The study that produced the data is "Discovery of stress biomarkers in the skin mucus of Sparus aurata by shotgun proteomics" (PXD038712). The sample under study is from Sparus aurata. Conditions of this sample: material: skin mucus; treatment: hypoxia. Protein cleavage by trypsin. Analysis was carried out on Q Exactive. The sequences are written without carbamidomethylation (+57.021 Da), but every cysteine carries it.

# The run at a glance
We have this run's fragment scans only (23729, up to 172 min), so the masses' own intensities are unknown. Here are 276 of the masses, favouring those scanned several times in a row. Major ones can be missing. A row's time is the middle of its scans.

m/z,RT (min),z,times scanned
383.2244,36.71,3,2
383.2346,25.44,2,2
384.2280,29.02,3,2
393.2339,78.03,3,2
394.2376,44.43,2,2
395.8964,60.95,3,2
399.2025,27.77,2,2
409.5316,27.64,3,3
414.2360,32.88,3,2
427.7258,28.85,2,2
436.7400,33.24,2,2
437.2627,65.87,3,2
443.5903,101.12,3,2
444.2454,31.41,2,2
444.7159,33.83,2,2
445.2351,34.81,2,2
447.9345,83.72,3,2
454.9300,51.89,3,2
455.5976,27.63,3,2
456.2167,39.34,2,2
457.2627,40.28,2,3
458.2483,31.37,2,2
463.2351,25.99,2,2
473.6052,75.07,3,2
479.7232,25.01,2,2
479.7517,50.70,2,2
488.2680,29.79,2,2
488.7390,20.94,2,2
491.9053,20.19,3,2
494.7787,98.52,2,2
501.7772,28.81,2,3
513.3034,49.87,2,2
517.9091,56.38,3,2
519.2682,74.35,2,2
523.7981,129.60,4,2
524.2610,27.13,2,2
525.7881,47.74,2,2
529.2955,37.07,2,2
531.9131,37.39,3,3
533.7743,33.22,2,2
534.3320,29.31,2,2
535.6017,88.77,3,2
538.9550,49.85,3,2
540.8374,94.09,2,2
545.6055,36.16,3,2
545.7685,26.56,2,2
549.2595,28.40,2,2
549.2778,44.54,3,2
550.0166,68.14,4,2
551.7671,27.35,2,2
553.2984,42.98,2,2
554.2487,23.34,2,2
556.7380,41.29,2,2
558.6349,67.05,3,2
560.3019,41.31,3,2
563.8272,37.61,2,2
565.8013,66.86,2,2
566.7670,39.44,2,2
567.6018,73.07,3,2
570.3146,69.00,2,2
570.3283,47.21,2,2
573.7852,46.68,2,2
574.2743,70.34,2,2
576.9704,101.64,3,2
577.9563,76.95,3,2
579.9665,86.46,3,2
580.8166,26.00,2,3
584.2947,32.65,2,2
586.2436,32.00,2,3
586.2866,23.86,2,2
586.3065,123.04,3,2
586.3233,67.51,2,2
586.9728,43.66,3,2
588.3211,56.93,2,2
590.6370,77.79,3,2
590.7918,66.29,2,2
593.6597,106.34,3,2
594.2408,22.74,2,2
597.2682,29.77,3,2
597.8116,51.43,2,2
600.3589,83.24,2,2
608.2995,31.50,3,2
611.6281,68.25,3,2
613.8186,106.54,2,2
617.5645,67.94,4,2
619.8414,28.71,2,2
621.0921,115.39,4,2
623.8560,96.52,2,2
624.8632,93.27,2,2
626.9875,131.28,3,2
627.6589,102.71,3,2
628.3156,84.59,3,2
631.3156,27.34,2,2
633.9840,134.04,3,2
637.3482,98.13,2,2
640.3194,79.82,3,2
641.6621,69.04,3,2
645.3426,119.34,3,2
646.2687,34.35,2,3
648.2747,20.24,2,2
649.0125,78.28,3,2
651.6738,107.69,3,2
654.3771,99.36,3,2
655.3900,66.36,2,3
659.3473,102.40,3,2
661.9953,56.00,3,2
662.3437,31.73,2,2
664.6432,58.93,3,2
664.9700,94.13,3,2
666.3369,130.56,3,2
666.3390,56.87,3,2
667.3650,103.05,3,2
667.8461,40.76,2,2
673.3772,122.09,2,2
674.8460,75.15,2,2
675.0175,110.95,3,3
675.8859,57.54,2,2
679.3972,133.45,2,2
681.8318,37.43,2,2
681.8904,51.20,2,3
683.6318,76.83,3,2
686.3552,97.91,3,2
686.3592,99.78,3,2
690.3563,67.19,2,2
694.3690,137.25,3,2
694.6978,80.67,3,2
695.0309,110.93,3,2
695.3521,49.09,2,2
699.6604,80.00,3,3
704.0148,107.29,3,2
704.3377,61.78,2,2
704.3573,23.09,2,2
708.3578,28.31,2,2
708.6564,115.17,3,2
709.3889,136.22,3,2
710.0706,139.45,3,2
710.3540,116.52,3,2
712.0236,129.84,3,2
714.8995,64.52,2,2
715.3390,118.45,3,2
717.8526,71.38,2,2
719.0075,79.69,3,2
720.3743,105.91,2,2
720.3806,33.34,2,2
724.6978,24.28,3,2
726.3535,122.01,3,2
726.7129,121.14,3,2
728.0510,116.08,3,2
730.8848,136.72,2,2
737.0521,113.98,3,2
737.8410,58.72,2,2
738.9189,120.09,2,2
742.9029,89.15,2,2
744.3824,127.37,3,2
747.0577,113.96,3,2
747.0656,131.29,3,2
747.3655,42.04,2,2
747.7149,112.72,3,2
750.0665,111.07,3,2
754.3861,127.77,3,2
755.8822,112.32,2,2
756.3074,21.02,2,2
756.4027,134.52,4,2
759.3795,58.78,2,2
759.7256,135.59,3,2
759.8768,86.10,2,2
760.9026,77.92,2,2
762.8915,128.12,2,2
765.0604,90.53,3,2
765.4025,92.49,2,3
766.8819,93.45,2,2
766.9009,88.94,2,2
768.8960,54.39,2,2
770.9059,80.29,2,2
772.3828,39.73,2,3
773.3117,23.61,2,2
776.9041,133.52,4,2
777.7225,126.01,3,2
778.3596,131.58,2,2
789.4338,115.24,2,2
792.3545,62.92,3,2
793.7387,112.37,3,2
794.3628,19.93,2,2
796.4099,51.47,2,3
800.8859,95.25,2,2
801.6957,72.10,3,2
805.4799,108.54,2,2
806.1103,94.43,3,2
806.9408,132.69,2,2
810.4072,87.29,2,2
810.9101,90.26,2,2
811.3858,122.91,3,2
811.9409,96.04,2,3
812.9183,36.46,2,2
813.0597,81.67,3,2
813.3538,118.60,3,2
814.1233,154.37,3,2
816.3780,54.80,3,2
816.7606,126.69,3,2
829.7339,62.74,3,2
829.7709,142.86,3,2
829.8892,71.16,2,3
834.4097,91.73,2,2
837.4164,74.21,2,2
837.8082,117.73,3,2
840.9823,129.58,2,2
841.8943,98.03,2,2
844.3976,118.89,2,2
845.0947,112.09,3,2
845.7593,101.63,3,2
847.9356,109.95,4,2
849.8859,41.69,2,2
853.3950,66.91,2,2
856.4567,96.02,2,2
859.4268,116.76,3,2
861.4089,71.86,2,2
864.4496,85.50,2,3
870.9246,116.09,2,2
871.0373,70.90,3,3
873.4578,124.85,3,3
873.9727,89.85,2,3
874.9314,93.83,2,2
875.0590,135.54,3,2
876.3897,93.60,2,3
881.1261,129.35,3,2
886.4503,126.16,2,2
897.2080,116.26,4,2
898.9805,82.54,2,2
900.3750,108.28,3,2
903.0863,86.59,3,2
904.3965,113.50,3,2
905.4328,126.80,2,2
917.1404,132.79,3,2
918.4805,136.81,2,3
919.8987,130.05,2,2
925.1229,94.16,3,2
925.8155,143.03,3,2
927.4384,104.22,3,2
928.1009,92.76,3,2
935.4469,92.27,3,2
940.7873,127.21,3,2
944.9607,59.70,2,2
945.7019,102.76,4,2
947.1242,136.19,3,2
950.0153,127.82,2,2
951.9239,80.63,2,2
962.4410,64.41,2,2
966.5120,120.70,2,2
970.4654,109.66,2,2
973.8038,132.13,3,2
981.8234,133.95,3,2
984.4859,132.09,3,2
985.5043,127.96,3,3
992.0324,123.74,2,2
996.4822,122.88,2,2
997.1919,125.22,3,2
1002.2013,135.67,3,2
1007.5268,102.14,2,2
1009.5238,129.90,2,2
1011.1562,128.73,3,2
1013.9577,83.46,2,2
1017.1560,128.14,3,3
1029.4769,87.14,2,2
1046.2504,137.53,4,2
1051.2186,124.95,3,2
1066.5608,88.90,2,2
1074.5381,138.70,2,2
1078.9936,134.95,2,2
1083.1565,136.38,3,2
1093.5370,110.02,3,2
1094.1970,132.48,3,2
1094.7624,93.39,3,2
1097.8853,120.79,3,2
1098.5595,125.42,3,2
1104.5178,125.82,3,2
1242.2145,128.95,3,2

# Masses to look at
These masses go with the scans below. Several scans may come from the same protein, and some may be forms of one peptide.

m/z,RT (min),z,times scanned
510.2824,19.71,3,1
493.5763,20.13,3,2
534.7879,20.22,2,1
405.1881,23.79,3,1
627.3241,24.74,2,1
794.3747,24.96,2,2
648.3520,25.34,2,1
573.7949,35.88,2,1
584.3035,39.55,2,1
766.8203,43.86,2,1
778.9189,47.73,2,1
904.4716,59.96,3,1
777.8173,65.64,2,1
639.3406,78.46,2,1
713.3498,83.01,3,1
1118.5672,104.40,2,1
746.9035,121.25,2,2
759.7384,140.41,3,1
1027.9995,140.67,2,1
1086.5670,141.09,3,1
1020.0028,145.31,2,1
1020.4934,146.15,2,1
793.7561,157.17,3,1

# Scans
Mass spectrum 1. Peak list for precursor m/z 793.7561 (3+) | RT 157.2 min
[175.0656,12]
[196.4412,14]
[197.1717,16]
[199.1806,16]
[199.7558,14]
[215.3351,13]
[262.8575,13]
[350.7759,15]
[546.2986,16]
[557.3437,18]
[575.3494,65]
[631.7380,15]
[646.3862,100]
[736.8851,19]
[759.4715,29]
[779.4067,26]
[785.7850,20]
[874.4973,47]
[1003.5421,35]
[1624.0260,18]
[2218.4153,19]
Peak identities:
575.3494: y5
646.3862: y6
759.4715: y7
874.4973: y8
1003.5421: y9
779.4067: b7
557.3437: y5-H2O
Putative peptide: GDPPLWLALENGLEDIASTLVR
Estimated confidence: 90%
Close rivals: -
Protein: Ankyrin repeat and FYVE domain containing 1 (ANKFY1, A0A671U098)

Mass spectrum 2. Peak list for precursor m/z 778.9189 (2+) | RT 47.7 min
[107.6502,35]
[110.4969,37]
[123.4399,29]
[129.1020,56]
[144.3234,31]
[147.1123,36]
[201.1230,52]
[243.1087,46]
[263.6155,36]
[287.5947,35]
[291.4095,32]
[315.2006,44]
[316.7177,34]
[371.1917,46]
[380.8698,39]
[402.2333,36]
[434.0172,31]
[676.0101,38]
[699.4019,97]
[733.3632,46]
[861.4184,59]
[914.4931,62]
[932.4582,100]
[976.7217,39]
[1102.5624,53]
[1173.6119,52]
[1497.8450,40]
Peak identities:
147.1123: y1
315.2006: y3
402.2333: y4
699.4019: y7
914.4931: y9
201.1230: b2
129.1020: y1-H2O
Putative peptide: LSLSNQSQPLSSPAK
Estimated confidence: 90%
Close rivals: -
Protein: Protein CASP (cux1b, A0A671VK36)

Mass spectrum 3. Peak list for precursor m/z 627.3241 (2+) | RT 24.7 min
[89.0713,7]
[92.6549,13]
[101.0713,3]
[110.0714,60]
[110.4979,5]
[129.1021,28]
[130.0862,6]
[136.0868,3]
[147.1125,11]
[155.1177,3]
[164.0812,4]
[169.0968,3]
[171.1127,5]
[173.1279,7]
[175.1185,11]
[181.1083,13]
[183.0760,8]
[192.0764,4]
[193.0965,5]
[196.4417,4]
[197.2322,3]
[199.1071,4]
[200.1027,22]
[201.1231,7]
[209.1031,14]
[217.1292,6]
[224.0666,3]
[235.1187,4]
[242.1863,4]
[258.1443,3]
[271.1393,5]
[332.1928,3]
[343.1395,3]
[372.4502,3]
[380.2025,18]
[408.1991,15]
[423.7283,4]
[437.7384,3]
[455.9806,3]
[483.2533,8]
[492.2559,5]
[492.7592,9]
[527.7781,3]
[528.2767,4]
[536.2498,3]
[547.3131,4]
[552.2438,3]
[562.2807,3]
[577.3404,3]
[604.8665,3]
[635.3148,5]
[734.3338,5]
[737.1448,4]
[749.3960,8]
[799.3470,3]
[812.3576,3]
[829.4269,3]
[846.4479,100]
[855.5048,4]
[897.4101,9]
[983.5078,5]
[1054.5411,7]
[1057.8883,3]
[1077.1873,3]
Peak identities:
175.1185: y1
547.3131: y5
749.3960: y7
846.4479: y8
423.7283: y8++
983.5078: y9
492.2559: y9++
1054.5411: y10
527.7781: y10++
200.1027: b2
271.1393: b3
408.1991: b4
829.4269: y8-NH3
483.2533: y9-H2O++
183.0760: b2-NH3
380.2025: a4
169.0968: internal PA
181.1083: internal AH-CO
209.1031: internal AH
235.1187: internal HP
101.0713: imm Q
110.0714: imm H
Putative peptide: AQAHPAMTLASR
Estimated confidence: 99%
Close rivals: -
Protein: Si:ch211-210b2.2 (LOC115569421, A0A671TIB5)

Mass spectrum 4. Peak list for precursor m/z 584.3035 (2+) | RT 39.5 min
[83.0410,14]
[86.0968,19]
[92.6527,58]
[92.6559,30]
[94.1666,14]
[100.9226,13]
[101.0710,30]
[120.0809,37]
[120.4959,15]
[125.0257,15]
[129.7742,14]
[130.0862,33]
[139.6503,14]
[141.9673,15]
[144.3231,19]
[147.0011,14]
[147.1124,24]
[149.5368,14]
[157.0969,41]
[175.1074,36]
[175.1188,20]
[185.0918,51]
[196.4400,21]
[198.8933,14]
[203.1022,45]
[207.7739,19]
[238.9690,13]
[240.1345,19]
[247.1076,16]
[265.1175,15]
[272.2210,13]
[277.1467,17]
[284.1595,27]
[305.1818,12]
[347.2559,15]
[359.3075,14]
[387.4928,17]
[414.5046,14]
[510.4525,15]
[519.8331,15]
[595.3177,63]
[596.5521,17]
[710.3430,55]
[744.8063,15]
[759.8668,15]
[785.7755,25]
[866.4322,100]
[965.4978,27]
Peak identities:
175.1188: y1
595.3177: y5
710.3430: y6
866.4322: y8
965.4978: y9
203.1022: b2
185.0918: b2-H2O
284.1595: b3-H2O
175.1074: a2
Putative peptide: TTVGVDGTVYR
Estimated confidence: 99%
Close rivals: -
Protein: Phosphotransferase (LOC115594786, A0A671VCB1)

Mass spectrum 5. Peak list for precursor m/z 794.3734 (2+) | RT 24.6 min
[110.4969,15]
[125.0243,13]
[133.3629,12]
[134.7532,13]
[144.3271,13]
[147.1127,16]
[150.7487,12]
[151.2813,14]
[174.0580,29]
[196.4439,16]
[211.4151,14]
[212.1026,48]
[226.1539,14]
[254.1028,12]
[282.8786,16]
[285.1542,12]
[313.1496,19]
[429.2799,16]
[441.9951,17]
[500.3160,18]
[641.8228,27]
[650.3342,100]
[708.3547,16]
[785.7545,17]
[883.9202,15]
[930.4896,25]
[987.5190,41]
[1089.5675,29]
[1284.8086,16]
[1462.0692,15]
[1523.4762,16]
Peak identities:
147.1127: y1
429.2799: y4
500.3160: y5
930.4896: y10
987.5190: y11
650.3342: y14++
174.0580: b1
641.8228: y14-NH3++
212.1026: internal PN
226.1539: internal PK
313.1496: internal PNT
Putative peptide: [Acetyl]-MDPNTGNSASAAGPKK
Estimated confidence: 90%
Close rivals: -
Protein: Diaphanous related formin 1 (DIAPH1, A0A671UCZ0)

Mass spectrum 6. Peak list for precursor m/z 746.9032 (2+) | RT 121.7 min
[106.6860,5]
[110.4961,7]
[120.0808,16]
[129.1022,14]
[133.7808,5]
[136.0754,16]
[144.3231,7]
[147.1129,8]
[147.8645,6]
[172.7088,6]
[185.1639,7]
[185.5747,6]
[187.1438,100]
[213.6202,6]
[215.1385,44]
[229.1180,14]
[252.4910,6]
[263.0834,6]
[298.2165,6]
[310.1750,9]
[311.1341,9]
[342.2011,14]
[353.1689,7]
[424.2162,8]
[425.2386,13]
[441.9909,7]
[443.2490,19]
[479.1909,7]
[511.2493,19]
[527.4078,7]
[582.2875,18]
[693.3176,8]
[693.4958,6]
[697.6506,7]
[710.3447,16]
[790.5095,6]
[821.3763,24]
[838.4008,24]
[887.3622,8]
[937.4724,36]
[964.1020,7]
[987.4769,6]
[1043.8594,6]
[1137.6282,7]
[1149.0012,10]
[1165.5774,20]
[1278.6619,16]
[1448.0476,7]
Peak identities:
147.1129: y1
310.1750: y2
424.2162: y3
511.2493: y4
582.2875: y5
710.3447: y6
838.4008: y7
937.4724: y8
1165.5774: y10
1278.6619: y11
215.1385: b2
443.2490: b4
129.1022: y1-H2O
693.3176: y6-NH3
821.3763: y7-NH3
425.2386: b4-H2O
187.1438: a2
229.1180: internal LD
342.2011: internal ILD
136.0754: imm Y
Putative peptide: TILDLVQQASNYK
Estimated confidence: 99%
Close rivals: -
Protein: NHP2-like protein 1 (SNU13, A0A671TVU0)

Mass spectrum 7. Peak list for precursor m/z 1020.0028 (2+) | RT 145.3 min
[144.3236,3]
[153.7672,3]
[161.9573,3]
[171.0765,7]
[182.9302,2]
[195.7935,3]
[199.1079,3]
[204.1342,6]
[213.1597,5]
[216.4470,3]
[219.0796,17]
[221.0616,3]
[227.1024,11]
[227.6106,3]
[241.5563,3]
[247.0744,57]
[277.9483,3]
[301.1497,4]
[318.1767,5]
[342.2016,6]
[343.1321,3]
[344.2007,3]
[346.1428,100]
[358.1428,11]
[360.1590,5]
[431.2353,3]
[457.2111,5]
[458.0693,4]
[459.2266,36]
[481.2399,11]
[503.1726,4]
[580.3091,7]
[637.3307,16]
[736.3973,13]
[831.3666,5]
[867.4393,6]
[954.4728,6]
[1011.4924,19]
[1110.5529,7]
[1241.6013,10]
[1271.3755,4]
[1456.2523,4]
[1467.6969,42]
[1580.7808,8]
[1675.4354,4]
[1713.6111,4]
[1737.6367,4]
Peak identities:
204.1342: y2
318.1767: y3
481.2399: y4
580.3091: y5
637.3307: y6
736.3973: y7
867.4393: y8
954.4728: y9
1011.4924: y10
1110.5529: y11
1241.6013: y12
1467.6969: y14
1580.7808: y15
247.0744: b2
346.1428: b3
459.2266: b4
301.1497: y3-NH3
219.0796: a2
431.2353: a4
199.1079: internal PE-CO
213.1597: internal VI
227.1024: internal PE
344.2007: internal MVI
358.1428: internal PEM
360.1590: internal EMV
457.2111: internal PEMV
Putative peptide: DMVILPEMVGSMVGVYNGK
Estimated confidence: 99%
Close rivals: -
Protein: 40S ribosomal protein S15 (RPS15, A0A671UJX3)

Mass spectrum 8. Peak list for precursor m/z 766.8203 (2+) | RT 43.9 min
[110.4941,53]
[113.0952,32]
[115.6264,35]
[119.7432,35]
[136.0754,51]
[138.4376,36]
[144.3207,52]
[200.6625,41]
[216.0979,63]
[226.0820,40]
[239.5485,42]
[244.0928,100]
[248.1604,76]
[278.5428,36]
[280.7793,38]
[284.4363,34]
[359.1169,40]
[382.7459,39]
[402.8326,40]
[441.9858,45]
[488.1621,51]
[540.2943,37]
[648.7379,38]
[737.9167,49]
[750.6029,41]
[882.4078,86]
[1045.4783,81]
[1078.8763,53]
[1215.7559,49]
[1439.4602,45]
Peak identities:
248.1604: y2
882.4078: y7
1045.4783: y8
244.0928: b2
359.1169: b3
488.1621: b4
226.0820: b2-H2O
216.0979: a2
136.0754: imm Y
Putative peptide: NEDEYNNCFVTK
Estimated confidence: 90%
Close rivals: -
Protein: RNA helicase (MOV10, A0A671X2L5)

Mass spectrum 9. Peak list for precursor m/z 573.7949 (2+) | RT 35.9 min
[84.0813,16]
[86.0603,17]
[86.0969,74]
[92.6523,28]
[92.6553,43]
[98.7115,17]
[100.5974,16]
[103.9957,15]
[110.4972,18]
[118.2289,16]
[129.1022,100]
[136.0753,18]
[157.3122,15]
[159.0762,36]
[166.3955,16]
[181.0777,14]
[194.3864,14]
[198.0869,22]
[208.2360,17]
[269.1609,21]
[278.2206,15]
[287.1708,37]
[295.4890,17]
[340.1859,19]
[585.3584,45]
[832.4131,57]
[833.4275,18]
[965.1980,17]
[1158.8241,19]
Peak identities:
585.3584: y5
832.4131: y7
159.0762: b2
129.1022: y1-H2O
198.0869: b3-H2O
340.1859: internal PIE
84.0813: imm K-NH3
86.0969: imm L/I
Putative peptide: GTGVSCPIEVK
Estimated confidence: 90%
Close rivals: -
Protein: Mitochondrial peptide methionine sulfoxide reductase (msraa, A0A671UEN8)

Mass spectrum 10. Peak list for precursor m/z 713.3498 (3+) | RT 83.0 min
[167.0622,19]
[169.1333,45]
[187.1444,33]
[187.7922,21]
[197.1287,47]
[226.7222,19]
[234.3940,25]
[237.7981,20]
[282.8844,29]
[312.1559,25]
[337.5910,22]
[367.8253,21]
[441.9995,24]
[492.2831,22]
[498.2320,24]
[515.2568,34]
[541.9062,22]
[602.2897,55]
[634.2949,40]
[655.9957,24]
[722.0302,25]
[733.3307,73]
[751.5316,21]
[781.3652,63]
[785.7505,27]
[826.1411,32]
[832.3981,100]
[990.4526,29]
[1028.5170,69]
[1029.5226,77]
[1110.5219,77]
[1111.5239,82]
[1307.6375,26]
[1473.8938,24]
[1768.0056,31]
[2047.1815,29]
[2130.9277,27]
Peak identities:
515.2568: y4
602.2897: y5
733.3307: y6
832.3981: y7
1028.5170: y9
634.2949: b5
781.3652: b6
1110.5219: b9
498.2320: y4-NH3
312.1559: internal DPV
1029.5226: y9 13C
1111.5239: b9 13C
Putative peptide: RYEQGFITDPVVMSPNER
Estimated confidence: 90%
Close rivals: -
Protein: Inosine-5'-monophosphate dehydrogenase (IMPDH2, A0A671YW46)

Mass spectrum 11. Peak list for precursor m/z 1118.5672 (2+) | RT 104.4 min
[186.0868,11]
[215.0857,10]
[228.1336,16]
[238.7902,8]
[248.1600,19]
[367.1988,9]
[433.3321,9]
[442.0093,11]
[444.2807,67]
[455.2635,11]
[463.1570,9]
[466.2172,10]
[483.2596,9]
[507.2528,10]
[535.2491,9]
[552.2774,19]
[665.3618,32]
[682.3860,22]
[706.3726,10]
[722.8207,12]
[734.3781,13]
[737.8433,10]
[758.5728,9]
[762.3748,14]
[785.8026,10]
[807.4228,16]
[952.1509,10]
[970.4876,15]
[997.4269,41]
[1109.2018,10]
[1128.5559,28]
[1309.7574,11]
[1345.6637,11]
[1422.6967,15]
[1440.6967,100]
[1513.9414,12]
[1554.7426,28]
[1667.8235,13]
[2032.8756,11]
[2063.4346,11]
Peak identities:
248.1600: y2
444.2807: y4
706.3726: y6
807.4228: y7
970.4876: y8
1128.5559: y10
1440.6967: y13
1554.7426: y14
1667.8235: y15
455.2635: b5
682.3860: b7
1422.6967: y13-H2O
367.1988: b4-NH3
552.2774: b6-NH3
665.3618: b7-NH3
186.0868: internal NA
228.1336: internal LN
Putative peptide: GVLNANLNPSQGTYTFDPVTK
Estimated confidence: 99%
Close rivals: -
Protein: AP-3 complex subunit mu-2 (AP3M2, A0A671Y9B6)

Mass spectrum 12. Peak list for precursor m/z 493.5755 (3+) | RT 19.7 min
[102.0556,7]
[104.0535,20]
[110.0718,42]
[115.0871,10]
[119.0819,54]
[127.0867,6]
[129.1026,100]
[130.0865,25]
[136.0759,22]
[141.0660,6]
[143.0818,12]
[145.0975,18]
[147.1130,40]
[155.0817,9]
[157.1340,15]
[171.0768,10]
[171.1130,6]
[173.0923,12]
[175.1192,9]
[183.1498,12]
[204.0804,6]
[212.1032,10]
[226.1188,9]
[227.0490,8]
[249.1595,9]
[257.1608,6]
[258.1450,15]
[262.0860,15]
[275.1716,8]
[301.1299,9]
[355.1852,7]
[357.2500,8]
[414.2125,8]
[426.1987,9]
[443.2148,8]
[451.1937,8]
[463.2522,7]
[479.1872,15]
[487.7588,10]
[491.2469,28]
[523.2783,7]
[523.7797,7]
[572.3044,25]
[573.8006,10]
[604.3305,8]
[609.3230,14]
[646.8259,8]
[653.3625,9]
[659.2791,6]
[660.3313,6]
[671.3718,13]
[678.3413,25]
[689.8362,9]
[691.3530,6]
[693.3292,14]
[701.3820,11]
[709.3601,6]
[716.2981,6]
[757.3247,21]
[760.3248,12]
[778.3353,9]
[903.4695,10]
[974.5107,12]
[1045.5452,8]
Peak identities:
147.1130: y1
357.2500: y3
903.4695: y7
974.5107: y8
487.7588: y8++
1045.5452: y9
523.2783: y9++
573.8006: y10++
609.3230: y11++
262.0860: b2
129.1026: y1-H2O
130.0865: y1-NH3
659.2791: b7-H2O
102.0556: imm E
523.7797: y9++ 13C
Putative peptide: TCATAATCREPLK
Estimated confidence: 99%
Close rivals: -
Protein: UPAR/Ly6 domain-containing protein (LOC115581133, A0A671U5D5)

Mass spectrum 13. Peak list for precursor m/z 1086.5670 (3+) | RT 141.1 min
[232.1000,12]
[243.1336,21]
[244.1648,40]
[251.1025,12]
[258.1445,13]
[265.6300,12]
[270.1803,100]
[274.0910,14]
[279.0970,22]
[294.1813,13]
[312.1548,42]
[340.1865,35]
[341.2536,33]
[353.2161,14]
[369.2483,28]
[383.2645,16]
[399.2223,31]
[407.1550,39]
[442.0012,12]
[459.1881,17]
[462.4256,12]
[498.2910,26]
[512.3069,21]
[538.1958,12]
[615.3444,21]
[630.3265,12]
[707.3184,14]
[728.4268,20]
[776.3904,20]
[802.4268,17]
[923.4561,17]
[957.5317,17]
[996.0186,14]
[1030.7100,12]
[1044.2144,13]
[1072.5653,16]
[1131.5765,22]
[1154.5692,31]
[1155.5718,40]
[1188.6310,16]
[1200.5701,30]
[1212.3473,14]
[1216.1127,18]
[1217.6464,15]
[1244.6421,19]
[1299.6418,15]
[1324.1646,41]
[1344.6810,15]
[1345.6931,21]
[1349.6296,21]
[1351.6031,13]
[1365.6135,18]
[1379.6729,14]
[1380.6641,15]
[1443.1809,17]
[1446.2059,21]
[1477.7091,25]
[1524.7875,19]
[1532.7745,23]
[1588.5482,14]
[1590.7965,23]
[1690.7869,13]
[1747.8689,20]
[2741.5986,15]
Peak identities:
244.1648: y2
615.3444: y6
728.4268: y7
957.5317: y9
1072.5653: y10
1477.7091: y13
1590.7965: y14
1154.5692: y20++
1324.1646: y23++
270.1803: b3
369.2483: b4
1379.6729: y24-H2O++
341.2536: a4
340.1865: internal LEP
383.2645: internal IGVL
399.2223: internal GVLE
Putative peptide: VIGVLEPLEPEDFTKLEFEDQTIGTNVPK
Estimated confidence: 90%
Close rivals: -
Protein: Elongation factor G, mitochondrial (GFM1, A0A671W3B5)

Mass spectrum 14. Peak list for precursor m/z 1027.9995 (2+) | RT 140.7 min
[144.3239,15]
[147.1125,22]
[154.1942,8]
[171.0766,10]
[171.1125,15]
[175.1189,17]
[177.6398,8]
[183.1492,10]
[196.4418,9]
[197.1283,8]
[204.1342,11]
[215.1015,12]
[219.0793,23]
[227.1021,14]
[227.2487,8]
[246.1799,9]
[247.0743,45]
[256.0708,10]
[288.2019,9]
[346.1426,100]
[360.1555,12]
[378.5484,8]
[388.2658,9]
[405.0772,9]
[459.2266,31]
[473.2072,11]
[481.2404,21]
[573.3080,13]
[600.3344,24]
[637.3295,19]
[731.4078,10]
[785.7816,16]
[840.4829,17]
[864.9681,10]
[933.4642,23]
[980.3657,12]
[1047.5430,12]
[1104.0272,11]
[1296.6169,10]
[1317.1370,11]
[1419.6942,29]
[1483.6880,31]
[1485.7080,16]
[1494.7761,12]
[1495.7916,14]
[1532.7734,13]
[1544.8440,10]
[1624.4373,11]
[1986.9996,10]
Against scan 7, the neutral mass is about 15.99 Da heavier. Shared peaks include that scan's b2, b3, b4, y2, y4 and y6. Moved by the same mass: scan 7's y14 to 1483.6880.
Peak identities:
147.1125: y1
204.1342: y2
481.2404: y4
637.3295: y6
1483.6880: y14
247.0743: b2
346.1426: b3
459.2266: b4
1419.6942: y14-CH4SO
1532.7734: y15-CH4SO
219.0793: a2
473.2072: internal PEM[Oxidation]V
Putative peptide: DMVILPEM[Oxidation]VGSMVGVYNGK
Estimated confidence: 60%
Close rivals: DMVILPEMVGSM[Oxidation]VGVYNGK (25%)
Positional isomers that this scan does not fully resolve.
Protein: 40S ribosomal protein S15 (RPS15, A0A671UJX3)

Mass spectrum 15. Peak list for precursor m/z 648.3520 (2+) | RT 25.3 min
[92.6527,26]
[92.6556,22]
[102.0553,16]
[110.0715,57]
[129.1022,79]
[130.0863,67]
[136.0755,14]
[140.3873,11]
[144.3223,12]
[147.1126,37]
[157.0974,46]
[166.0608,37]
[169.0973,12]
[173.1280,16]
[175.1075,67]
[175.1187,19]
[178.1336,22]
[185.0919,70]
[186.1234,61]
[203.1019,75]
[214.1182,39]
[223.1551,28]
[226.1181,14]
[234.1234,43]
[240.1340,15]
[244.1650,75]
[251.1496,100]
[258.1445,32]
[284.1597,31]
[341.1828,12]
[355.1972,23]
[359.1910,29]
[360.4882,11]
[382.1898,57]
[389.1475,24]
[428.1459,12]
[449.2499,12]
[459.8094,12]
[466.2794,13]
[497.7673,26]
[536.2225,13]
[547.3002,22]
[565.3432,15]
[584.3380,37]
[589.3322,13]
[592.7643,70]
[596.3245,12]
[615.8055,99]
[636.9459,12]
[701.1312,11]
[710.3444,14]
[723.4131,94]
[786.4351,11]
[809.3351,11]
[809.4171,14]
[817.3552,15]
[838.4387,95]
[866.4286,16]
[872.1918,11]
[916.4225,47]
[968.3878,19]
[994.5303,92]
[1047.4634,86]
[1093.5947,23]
Compared with scan 4, this peptide measures about 128.10 Da heavier. Shared peaks include that scan's b2. Moved by the same mass: that scan's y5 to 723.4131 (y6 here), y6 to 838.4387 (y7 here), y8 to 994.5303 (y9 here), y9 to 1093.5947 (y10 here).
Peak identities:
147.1126: y1
466.2794: y3
565.3432: y4
723.4131: y6
838.4387: y7
994.5303: y9
497.7673: y9++
1093.5947: y10
547.3002: y10++
203.1019: b2
359.1910: b4
129.1022: y1-H2O
130.0863: y1-NH3
449.2499: y3-NH3
185.0919: b2-H2O
284.1597: b3-H2O
341.1828: b4-H2O
175.1075: a2
240.1340: internal TVG-H2O
258.1445: internal TVG
136.0755: imm Y
Putative peptide: TTVGVDGTVYRK
Estimated confidence: 99%
Close rivals: -
Protein: Phosphotransferase (LOC115594786, A0A671VCB1)
Looks chimeric with: LHMVEEGEEPK [z=2] - y2 244.1650, b2 251.1496, b3 382.1898, y7 817.3552, y8 916.4225, y9 1047.4634

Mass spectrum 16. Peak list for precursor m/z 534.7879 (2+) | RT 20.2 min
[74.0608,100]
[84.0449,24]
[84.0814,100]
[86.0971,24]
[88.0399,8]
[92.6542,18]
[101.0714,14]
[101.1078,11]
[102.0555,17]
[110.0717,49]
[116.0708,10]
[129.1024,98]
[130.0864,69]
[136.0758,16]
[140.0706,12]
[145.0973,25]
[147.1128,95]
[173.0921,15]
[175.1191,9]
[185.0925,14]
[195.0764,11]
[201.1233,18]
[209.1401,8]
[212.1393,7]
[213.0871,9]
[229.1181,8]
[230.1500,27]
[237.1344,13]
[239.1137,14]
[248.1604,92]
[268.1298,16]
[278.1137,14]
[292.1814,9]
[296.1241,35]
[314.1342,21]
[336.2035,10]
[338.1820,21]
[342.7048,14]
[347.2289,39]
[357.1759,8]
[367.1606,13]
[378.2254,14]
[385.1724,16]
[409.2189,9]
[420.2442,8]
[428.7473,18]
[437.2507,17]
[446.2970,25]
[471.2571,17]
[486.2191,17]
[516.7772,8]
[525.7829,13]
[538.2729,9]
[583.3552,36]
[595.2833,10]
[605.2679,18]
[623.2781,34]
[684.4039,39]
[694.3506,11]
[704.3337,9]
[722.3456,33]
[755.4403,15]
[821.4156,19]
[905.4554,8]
Peak identities:
147.1128: y1
248.1604: y2
347.2289: y3
446.2970: y4
583.3552: y5
292.1814: y5++
684.4039: y6
342.7048: y6++
755.4403: y7
378.2254: y7++
428.7473: y8++
213.0871: b2
314.1342: b3
385.1724: b4
486.2191: b5
623.2781: b6
722.3456: b7
821.4156: b8
129.1024: y1-H2O
130.0864: y1-NH3
230.1500: y2-H2O
195.0764: b2-H2O
296.1241: b3-H2O
367.1606: b4-H2O
605.2679: b6-H2O
704.3337: b7-H2O
84.0449: a1
185.0925: a2
357.1759: a4
595.2833: a6
694.3506: a7
525.7829: precursor-H2O++
145.0973: internal TA-CO
173.0921: internal TA
201.1233: internal VT
209.1401: internal HV-CO
237.1344: internal HV
239.1137: internal TH
336.2035: internal HVV
338.1820: internal THV
409.2189: internal ATHV
437.2507: internal THVV
74.0608: imm T
84.0814: imm K-NH3
101.0714: imm Q
101.1078: imm K
110.0717: imm H
Putative peptide: [Gln->pyro-Glu]-QTTATHVVTK
Estimated confidence: 99%
Close rivals: -
Protein: B30.2/SPRY domain-containing protein (LOC115578220, A0A671WVN1)

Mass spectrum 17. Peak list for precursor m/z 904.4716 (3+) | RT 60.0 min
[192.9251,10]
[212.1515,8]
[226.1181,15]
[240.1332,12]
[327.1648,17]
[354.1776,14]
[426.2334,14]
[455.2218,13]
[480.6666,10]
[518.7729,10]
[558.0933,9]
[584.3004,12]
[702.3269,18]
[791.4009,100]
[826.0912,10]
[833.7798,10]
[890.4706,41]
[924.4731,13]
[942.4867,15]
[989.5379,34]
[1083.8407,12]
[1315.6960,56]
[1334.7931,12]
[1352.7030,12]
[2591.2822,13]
Peak identities:
791.4009: y6
890.4706: y7
989.5379: y8
1315.6960: y11
426.2334: b4
942.4867: b9
584.3004: b11++
240.1332: b2-H2O
924.4731: b9-H2O
226.1181: internal PQ
327.1648: internal TPQ
354.1776: internal PQQ
455.2218: internal TPQQ
Putative peptide: EKPATNTVTPQQTPTQVVPEYQVR
Estimated confidence: 90%
Close rivals: -
Protein: Leucine rich pentatricopeptide repeat containing (LRPPRC, A0A671YBL8)

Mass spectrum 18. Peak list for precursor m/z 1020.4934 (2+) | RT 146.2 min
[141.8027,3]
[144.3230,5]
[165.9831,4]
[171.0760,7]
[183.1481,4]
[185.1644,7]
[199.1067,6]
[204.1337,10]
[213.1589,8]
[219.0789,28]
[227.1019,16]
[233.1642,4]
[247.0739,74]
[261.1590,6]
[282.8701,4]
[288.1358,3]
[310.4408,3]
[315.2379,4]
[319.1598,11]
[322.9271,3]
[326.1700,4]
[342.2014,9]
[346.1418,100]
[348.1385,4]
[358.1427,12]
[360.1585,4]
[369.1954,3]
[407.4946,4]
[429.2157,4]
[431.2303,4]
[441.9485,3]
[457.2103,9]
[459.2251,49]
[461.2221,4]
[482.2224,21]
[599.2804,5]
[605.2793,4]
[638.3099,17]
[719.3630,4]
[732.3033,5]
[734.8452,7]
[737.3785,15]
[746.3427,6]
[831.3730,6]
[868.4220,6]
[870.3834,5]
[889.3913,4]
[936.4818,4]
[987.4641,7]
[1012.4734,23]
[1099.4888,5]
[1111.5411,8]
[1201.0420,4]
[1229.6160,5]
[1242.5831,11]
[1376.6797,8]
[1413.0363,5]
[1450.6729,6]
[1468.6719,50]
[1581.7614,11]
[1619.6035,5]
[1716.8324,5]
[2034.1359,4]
Compared with scan 7, the neutral mass is about 0.98 Da heavier. Shared peaks include scan 7's b2, b3, b4 and y2. Moved by the same mass: that scan's y3 to 319.1598, y4 to 482.2224, y6 to 638.3099, y7 to 737.3785, y8 to 868.4220.
Peak identities:
204.1337: y2
319.1598: y3
482.2224: y4
638.3099: y6
737.3785: y7
868.4220: y8
1012.4734: y10
1111.5411: y11
1242.5831: y12
1468.6719: y14
734.8452: y14++
1581.7614: y15
247.0739: b2
346.1418: b3
459.2251: b4
1450.6729: y14-H2O
219.0789: a2
431.2303: a4
185.1644: internal VI-CO
199.1067: internal PE-CO
213.1589: internal VI
227.1019: internal PE
288.1358: internal MVG
358.1427: internal PEM
360.1585: internal EMV
457.2103: internal PEMV
Putative peptide: DMVILPEMVGSMVGVYN[Deamidated]GK
Estimated confidence: 99%
Close rivals: -
Protein: 40S ribosomal protein S15 (RPS15, A0A671UJX3)

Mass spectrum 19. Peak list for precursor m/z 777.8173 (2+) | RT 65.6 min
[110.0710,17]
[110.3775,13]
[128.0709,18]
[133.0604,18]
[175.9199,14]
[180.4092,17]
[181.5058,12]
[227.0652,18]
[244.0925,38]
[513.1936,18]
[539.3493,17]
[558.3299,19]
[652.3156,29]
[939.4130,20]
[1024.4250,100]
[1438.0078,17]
Peak identities:
652.3156: y4
1024.4250: y7
244.0925: b2
227.0652: b2-NH3
513.1936: b5-H2O
Putative peptide: DQDTAPCDWYQR
Estimated confidence: 90%
Close rivals: -
Protein: Cytochrome c oxidase subunit 6B1 (LOC115567266, A0A671WAR2)

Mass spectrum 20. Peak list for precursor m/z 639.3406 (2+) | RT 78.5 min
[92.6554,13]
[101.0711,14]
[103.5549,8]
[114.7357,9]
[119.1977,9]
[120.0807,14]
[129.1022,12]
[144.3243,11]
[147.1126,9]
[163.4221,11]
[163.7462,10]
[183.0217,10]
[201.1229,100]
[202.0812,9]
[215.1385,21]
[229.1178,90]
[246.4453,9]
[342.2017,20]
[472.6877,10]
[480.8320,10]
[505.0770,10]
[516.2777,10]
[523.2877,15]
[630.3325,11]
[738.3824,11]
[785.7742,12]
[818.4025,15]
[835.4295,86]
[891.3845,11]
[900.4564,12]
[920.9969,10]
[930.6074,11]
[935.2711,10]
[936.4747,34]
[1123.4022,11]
Peak identities:
147.1126: y1
523.2877: y4
738.3824: y6
835.4295: y7
936.4747: y8
229.1178: b2
342.2017: b3
129.1022: y1-H2O
818.4025: y7-NH3
516.2777: y9-H2O++
201.1229: a2
630.3325: precursor-H2O++
215.1385: internal LT
101.0711: imm Q
120.0807: imm F
Putative peptide: DLLTPNTFQTK
Estimated confidence: 99%
Close rivals: -
Protein: Phosphotransferase (LOC115594786, A0A671VCB1)

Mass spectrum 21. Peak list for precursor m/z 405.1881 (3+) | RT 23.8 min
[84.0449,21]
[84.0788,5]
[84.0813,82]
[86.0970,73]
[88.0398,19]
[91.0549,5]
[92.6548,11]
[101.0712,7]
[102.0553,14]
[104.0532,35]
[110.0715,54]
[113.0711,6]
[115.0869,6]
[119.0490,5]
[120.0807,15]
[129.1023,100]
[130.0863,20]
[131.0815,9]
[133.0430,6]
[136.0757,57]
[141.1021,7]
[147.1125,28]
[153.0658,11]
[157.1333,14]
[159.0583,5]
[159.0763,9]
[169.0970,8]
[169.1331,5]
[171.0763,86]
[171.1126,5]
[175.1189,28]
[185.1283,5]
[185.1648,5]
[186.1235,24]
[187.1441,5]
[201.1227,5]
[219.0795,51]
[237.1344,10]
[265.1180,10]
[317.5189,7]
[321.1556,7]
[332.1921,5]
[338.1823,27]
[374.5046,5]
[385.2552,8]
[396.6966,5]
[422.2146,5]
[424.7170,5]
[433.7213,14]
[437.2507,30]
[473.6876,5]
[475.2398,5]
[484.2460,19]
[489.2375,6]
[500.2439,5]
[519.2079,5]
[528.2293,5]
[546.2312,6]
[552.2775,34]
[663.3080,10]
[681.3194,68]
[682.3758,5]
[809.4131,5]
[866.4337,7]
Peak identities:
175.1189: y1
338.1823: y2
437.2507: y3
552.2775: y4
681.3194: y5
809.4131: y6
866.4337: y7
433.7213: y7++
484.2460: y8++
321.1556: y2-NH3
663.3080: y5-H2O
396.6966: y6-NH3++
424.7170: y7-H2O++
475.2398: y8-H2O++
88.0398: a1
219.0795: a2
84.0449: imm E-H2O
84.0813: imm K-NH3
102.0553: imm E
104.0532: imm M
136.0757: imm Y
Putative peptide: DMTGKEDVYR
Estimated confidence: 99%
Close rivals: -
Protein: Coatomer subunit gamma (COPG2, A0A671Z1E9)

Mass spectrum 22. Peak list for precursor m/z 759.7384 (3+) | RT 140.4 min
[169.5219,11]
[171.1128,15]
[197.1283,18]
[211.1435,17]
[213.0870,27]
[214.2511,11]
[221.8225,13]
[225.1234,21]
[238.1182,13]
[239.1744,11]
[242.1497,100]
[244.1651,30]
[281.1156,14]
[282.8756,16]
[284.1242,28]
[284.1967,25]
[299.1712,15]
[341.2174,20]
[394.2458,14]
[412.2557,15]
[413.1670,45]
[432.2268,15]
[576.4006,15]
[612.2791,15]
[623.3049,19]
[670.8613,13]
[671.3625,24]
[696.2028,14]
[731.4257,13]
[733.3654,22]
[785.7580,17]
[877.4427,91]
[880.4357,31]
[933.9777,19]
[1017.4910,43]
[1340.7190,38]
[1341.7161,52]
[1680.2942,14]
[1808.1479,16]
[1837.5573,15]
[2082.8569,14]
Peak identities:
733.3654: y7
880.4357: y8
1017.4910: y9
1340.7190: y12
670.8613: y12++
242.1497: b2
341.2174: b3
412.2557: b4
225.1234: b2-NH3
394.2458: b4-H2O
284.1242: internal PDA
284.1967: internal VAL
299.1712: internal QVA
413.1670: internal PDAE
623.3049: internal PDAEPL
1341.7161: y12 13C
Putative peptide: LQVALPDAEPLIHFALNCGAK
Estimated confidence: 90%
Close rivals: -
Protein: Zgc:152951 (zgc:152951, A0A671XD13)

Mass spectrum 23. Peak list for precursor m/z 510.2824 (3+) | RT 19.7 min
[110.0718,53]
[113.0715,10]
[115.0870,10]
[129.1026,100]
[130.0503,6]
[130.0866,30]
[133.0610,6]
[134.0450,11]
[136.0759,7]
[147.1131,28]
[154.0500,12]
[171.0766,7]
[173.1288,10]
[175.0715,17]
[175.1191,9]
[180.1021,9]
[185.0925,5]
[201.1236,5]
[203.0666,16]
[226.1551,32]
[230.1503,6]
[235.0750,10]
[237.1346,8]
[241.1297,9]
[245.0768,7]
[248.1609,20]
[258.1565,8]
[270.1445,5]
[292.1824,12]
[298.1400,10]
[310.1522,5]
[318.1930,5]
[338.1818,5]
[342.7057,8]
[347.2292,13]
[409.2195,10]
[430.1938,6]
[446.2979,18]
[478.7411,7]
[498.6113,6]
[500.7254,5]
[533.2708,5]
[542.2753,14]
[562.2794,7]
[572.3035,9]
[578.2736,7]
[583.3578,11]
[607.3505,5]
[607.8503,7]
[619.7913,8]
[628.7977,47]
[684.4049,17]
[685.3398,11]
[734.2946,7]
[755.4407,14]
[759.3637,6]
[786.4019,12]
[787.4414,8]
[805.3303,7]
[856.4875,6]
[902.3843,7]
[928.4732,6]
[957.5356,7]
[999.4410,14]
Relative to scan 16, this peptide measures about 460.26 Da heavier. Recurring here: scan 16's y2, y3, y4, y5, y5++, y6, y6++ and y7.
Peak identities:
147.1131: y1
248.1609: y2
347.2292: y3
446.2979: y4
583.3578: y5
292.1824: y5++
684.4049: y6
342.7057: y6++
755.4407: y7
856.4875: y8
957.5356: y9
607.3505: y11++
203.0666: b2
572.3035: b5
542.2753: b10++
129.1026: y1-H2O
130.0866: y1-NH3
230.1503: y2-H2O
298.1400: b3-H2O
928.4732: b9-H2O
533.2708: b10-H2O++
175.0715: a2
173.1288: internal SI-CO
201.1236: internal SI
237.1346: internal HV
310.1522: internal ATH
338.1818: internal THV
409.2195: internal ATHV
110.0718: imm H
607.8503: y11++ 13C
Putative peptide: DSIKQTTATHVVTK
Estimated confidence: 99%
Close rivals: -
Protein: B30.2/SPRY domain-containing protein (LOC115578220, A0A671WVN1)

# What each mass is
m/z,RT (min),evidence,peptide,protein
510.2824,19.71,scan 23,DSIKQTTATHVVTK,B30.2/SPRY domain-containing protein (A0A671WVN1)
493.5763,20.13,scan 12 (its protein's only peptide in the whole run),TCATAATCREPLK,UPAR/Ly6 domain-containing protein (A0A671U5D5) (rests on one peptide)
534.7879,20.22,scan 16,[Gln->pyro-Glu]-QTTATHVVTK,B30.2/SPRY domain-containing protein (A0A671WVN1)
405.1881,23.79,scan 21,DMTGKEDVYR,COPG2
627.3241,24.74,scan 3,AQAHPAMTLASR,Si:ch211-210b2.2 (A0A671TIB5)
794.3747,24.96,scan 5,[Acetyl]-MDPNTGNSASAAGPKK,DIAPH1
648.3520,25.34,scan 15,TTVGVDGTVYRK,Phosphotransferase (A0A671VCB1)
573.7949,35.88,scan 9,GTGVSCPIEVK,msraa
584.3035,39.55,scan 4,TTVGVDGTVYR,Phosphotransferase (A0A671VCB1)
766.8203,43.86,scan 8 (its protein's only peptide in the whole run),NEDEYNNCFVTK,MOV10 (rests on one peptide)
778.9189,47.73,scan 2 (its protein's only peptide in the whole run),LSLSNQSQPLSSPAK,cux1b (rests on one peptide)
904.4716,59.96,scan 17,EKPATNTVTPQQTPTQVVPEYQVR,LRPPRC
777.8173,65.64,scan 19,DQDTAPCDWYQR,Cytochrome c oxidase subunit 6B1 (A0A671WAR2)
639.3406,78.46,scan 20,DLLTPNTFQTK,Phosphotransferase (A0A671VCB1)
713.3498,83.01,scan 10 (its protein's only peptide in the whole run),RYEQGFITDPVVMSPNER,IMPDH2 (rests on one peptide)
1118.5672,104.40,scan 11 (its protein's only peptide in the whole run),GVLNANLNPSQGTYTFDPVTK,AP3M2 (rests on one peptide)
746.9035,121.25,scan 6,TILDLVQQASNYK,SNU13
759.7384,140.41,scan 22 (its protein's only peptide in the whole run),LQVALPDAEPLIHFALNCGAK,Zgc:152951 (A0A671XD13) (rests on one peptide)
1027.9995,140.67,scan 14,DMVILPEM[Oxidation]VGSMVGVYNGK (site uncertain),RPS15
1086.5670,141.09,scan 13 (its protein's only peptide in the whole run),VIGVLEPLEPEDFTKLEFEDQTIGTNVPK,GFM1 (rests on one peptide)
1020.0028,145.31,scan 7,DMVILPEMVGSMVGVYNGK,RPS15
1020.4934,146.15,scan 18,DMVILPEMVGSMVGVYN[Deamidated]GK,RPS15
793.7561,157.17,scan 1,GDPPLWLALENGLEDIASTLVR,ANKFY1

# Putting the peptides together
- Scans 4, 15 and 20: 3 peptides of Phosphotransferase (LOC115594786, A0A671VCB1). These scans cover residues 323-333 and 401-412 of its 482 residues.
- Scans 16 and 23: 2 peptides of B30.2/SPRY domain-containing protein (LOC115578220, A0A671WVN1). These scans cover residues 103-116 of its 678 residues.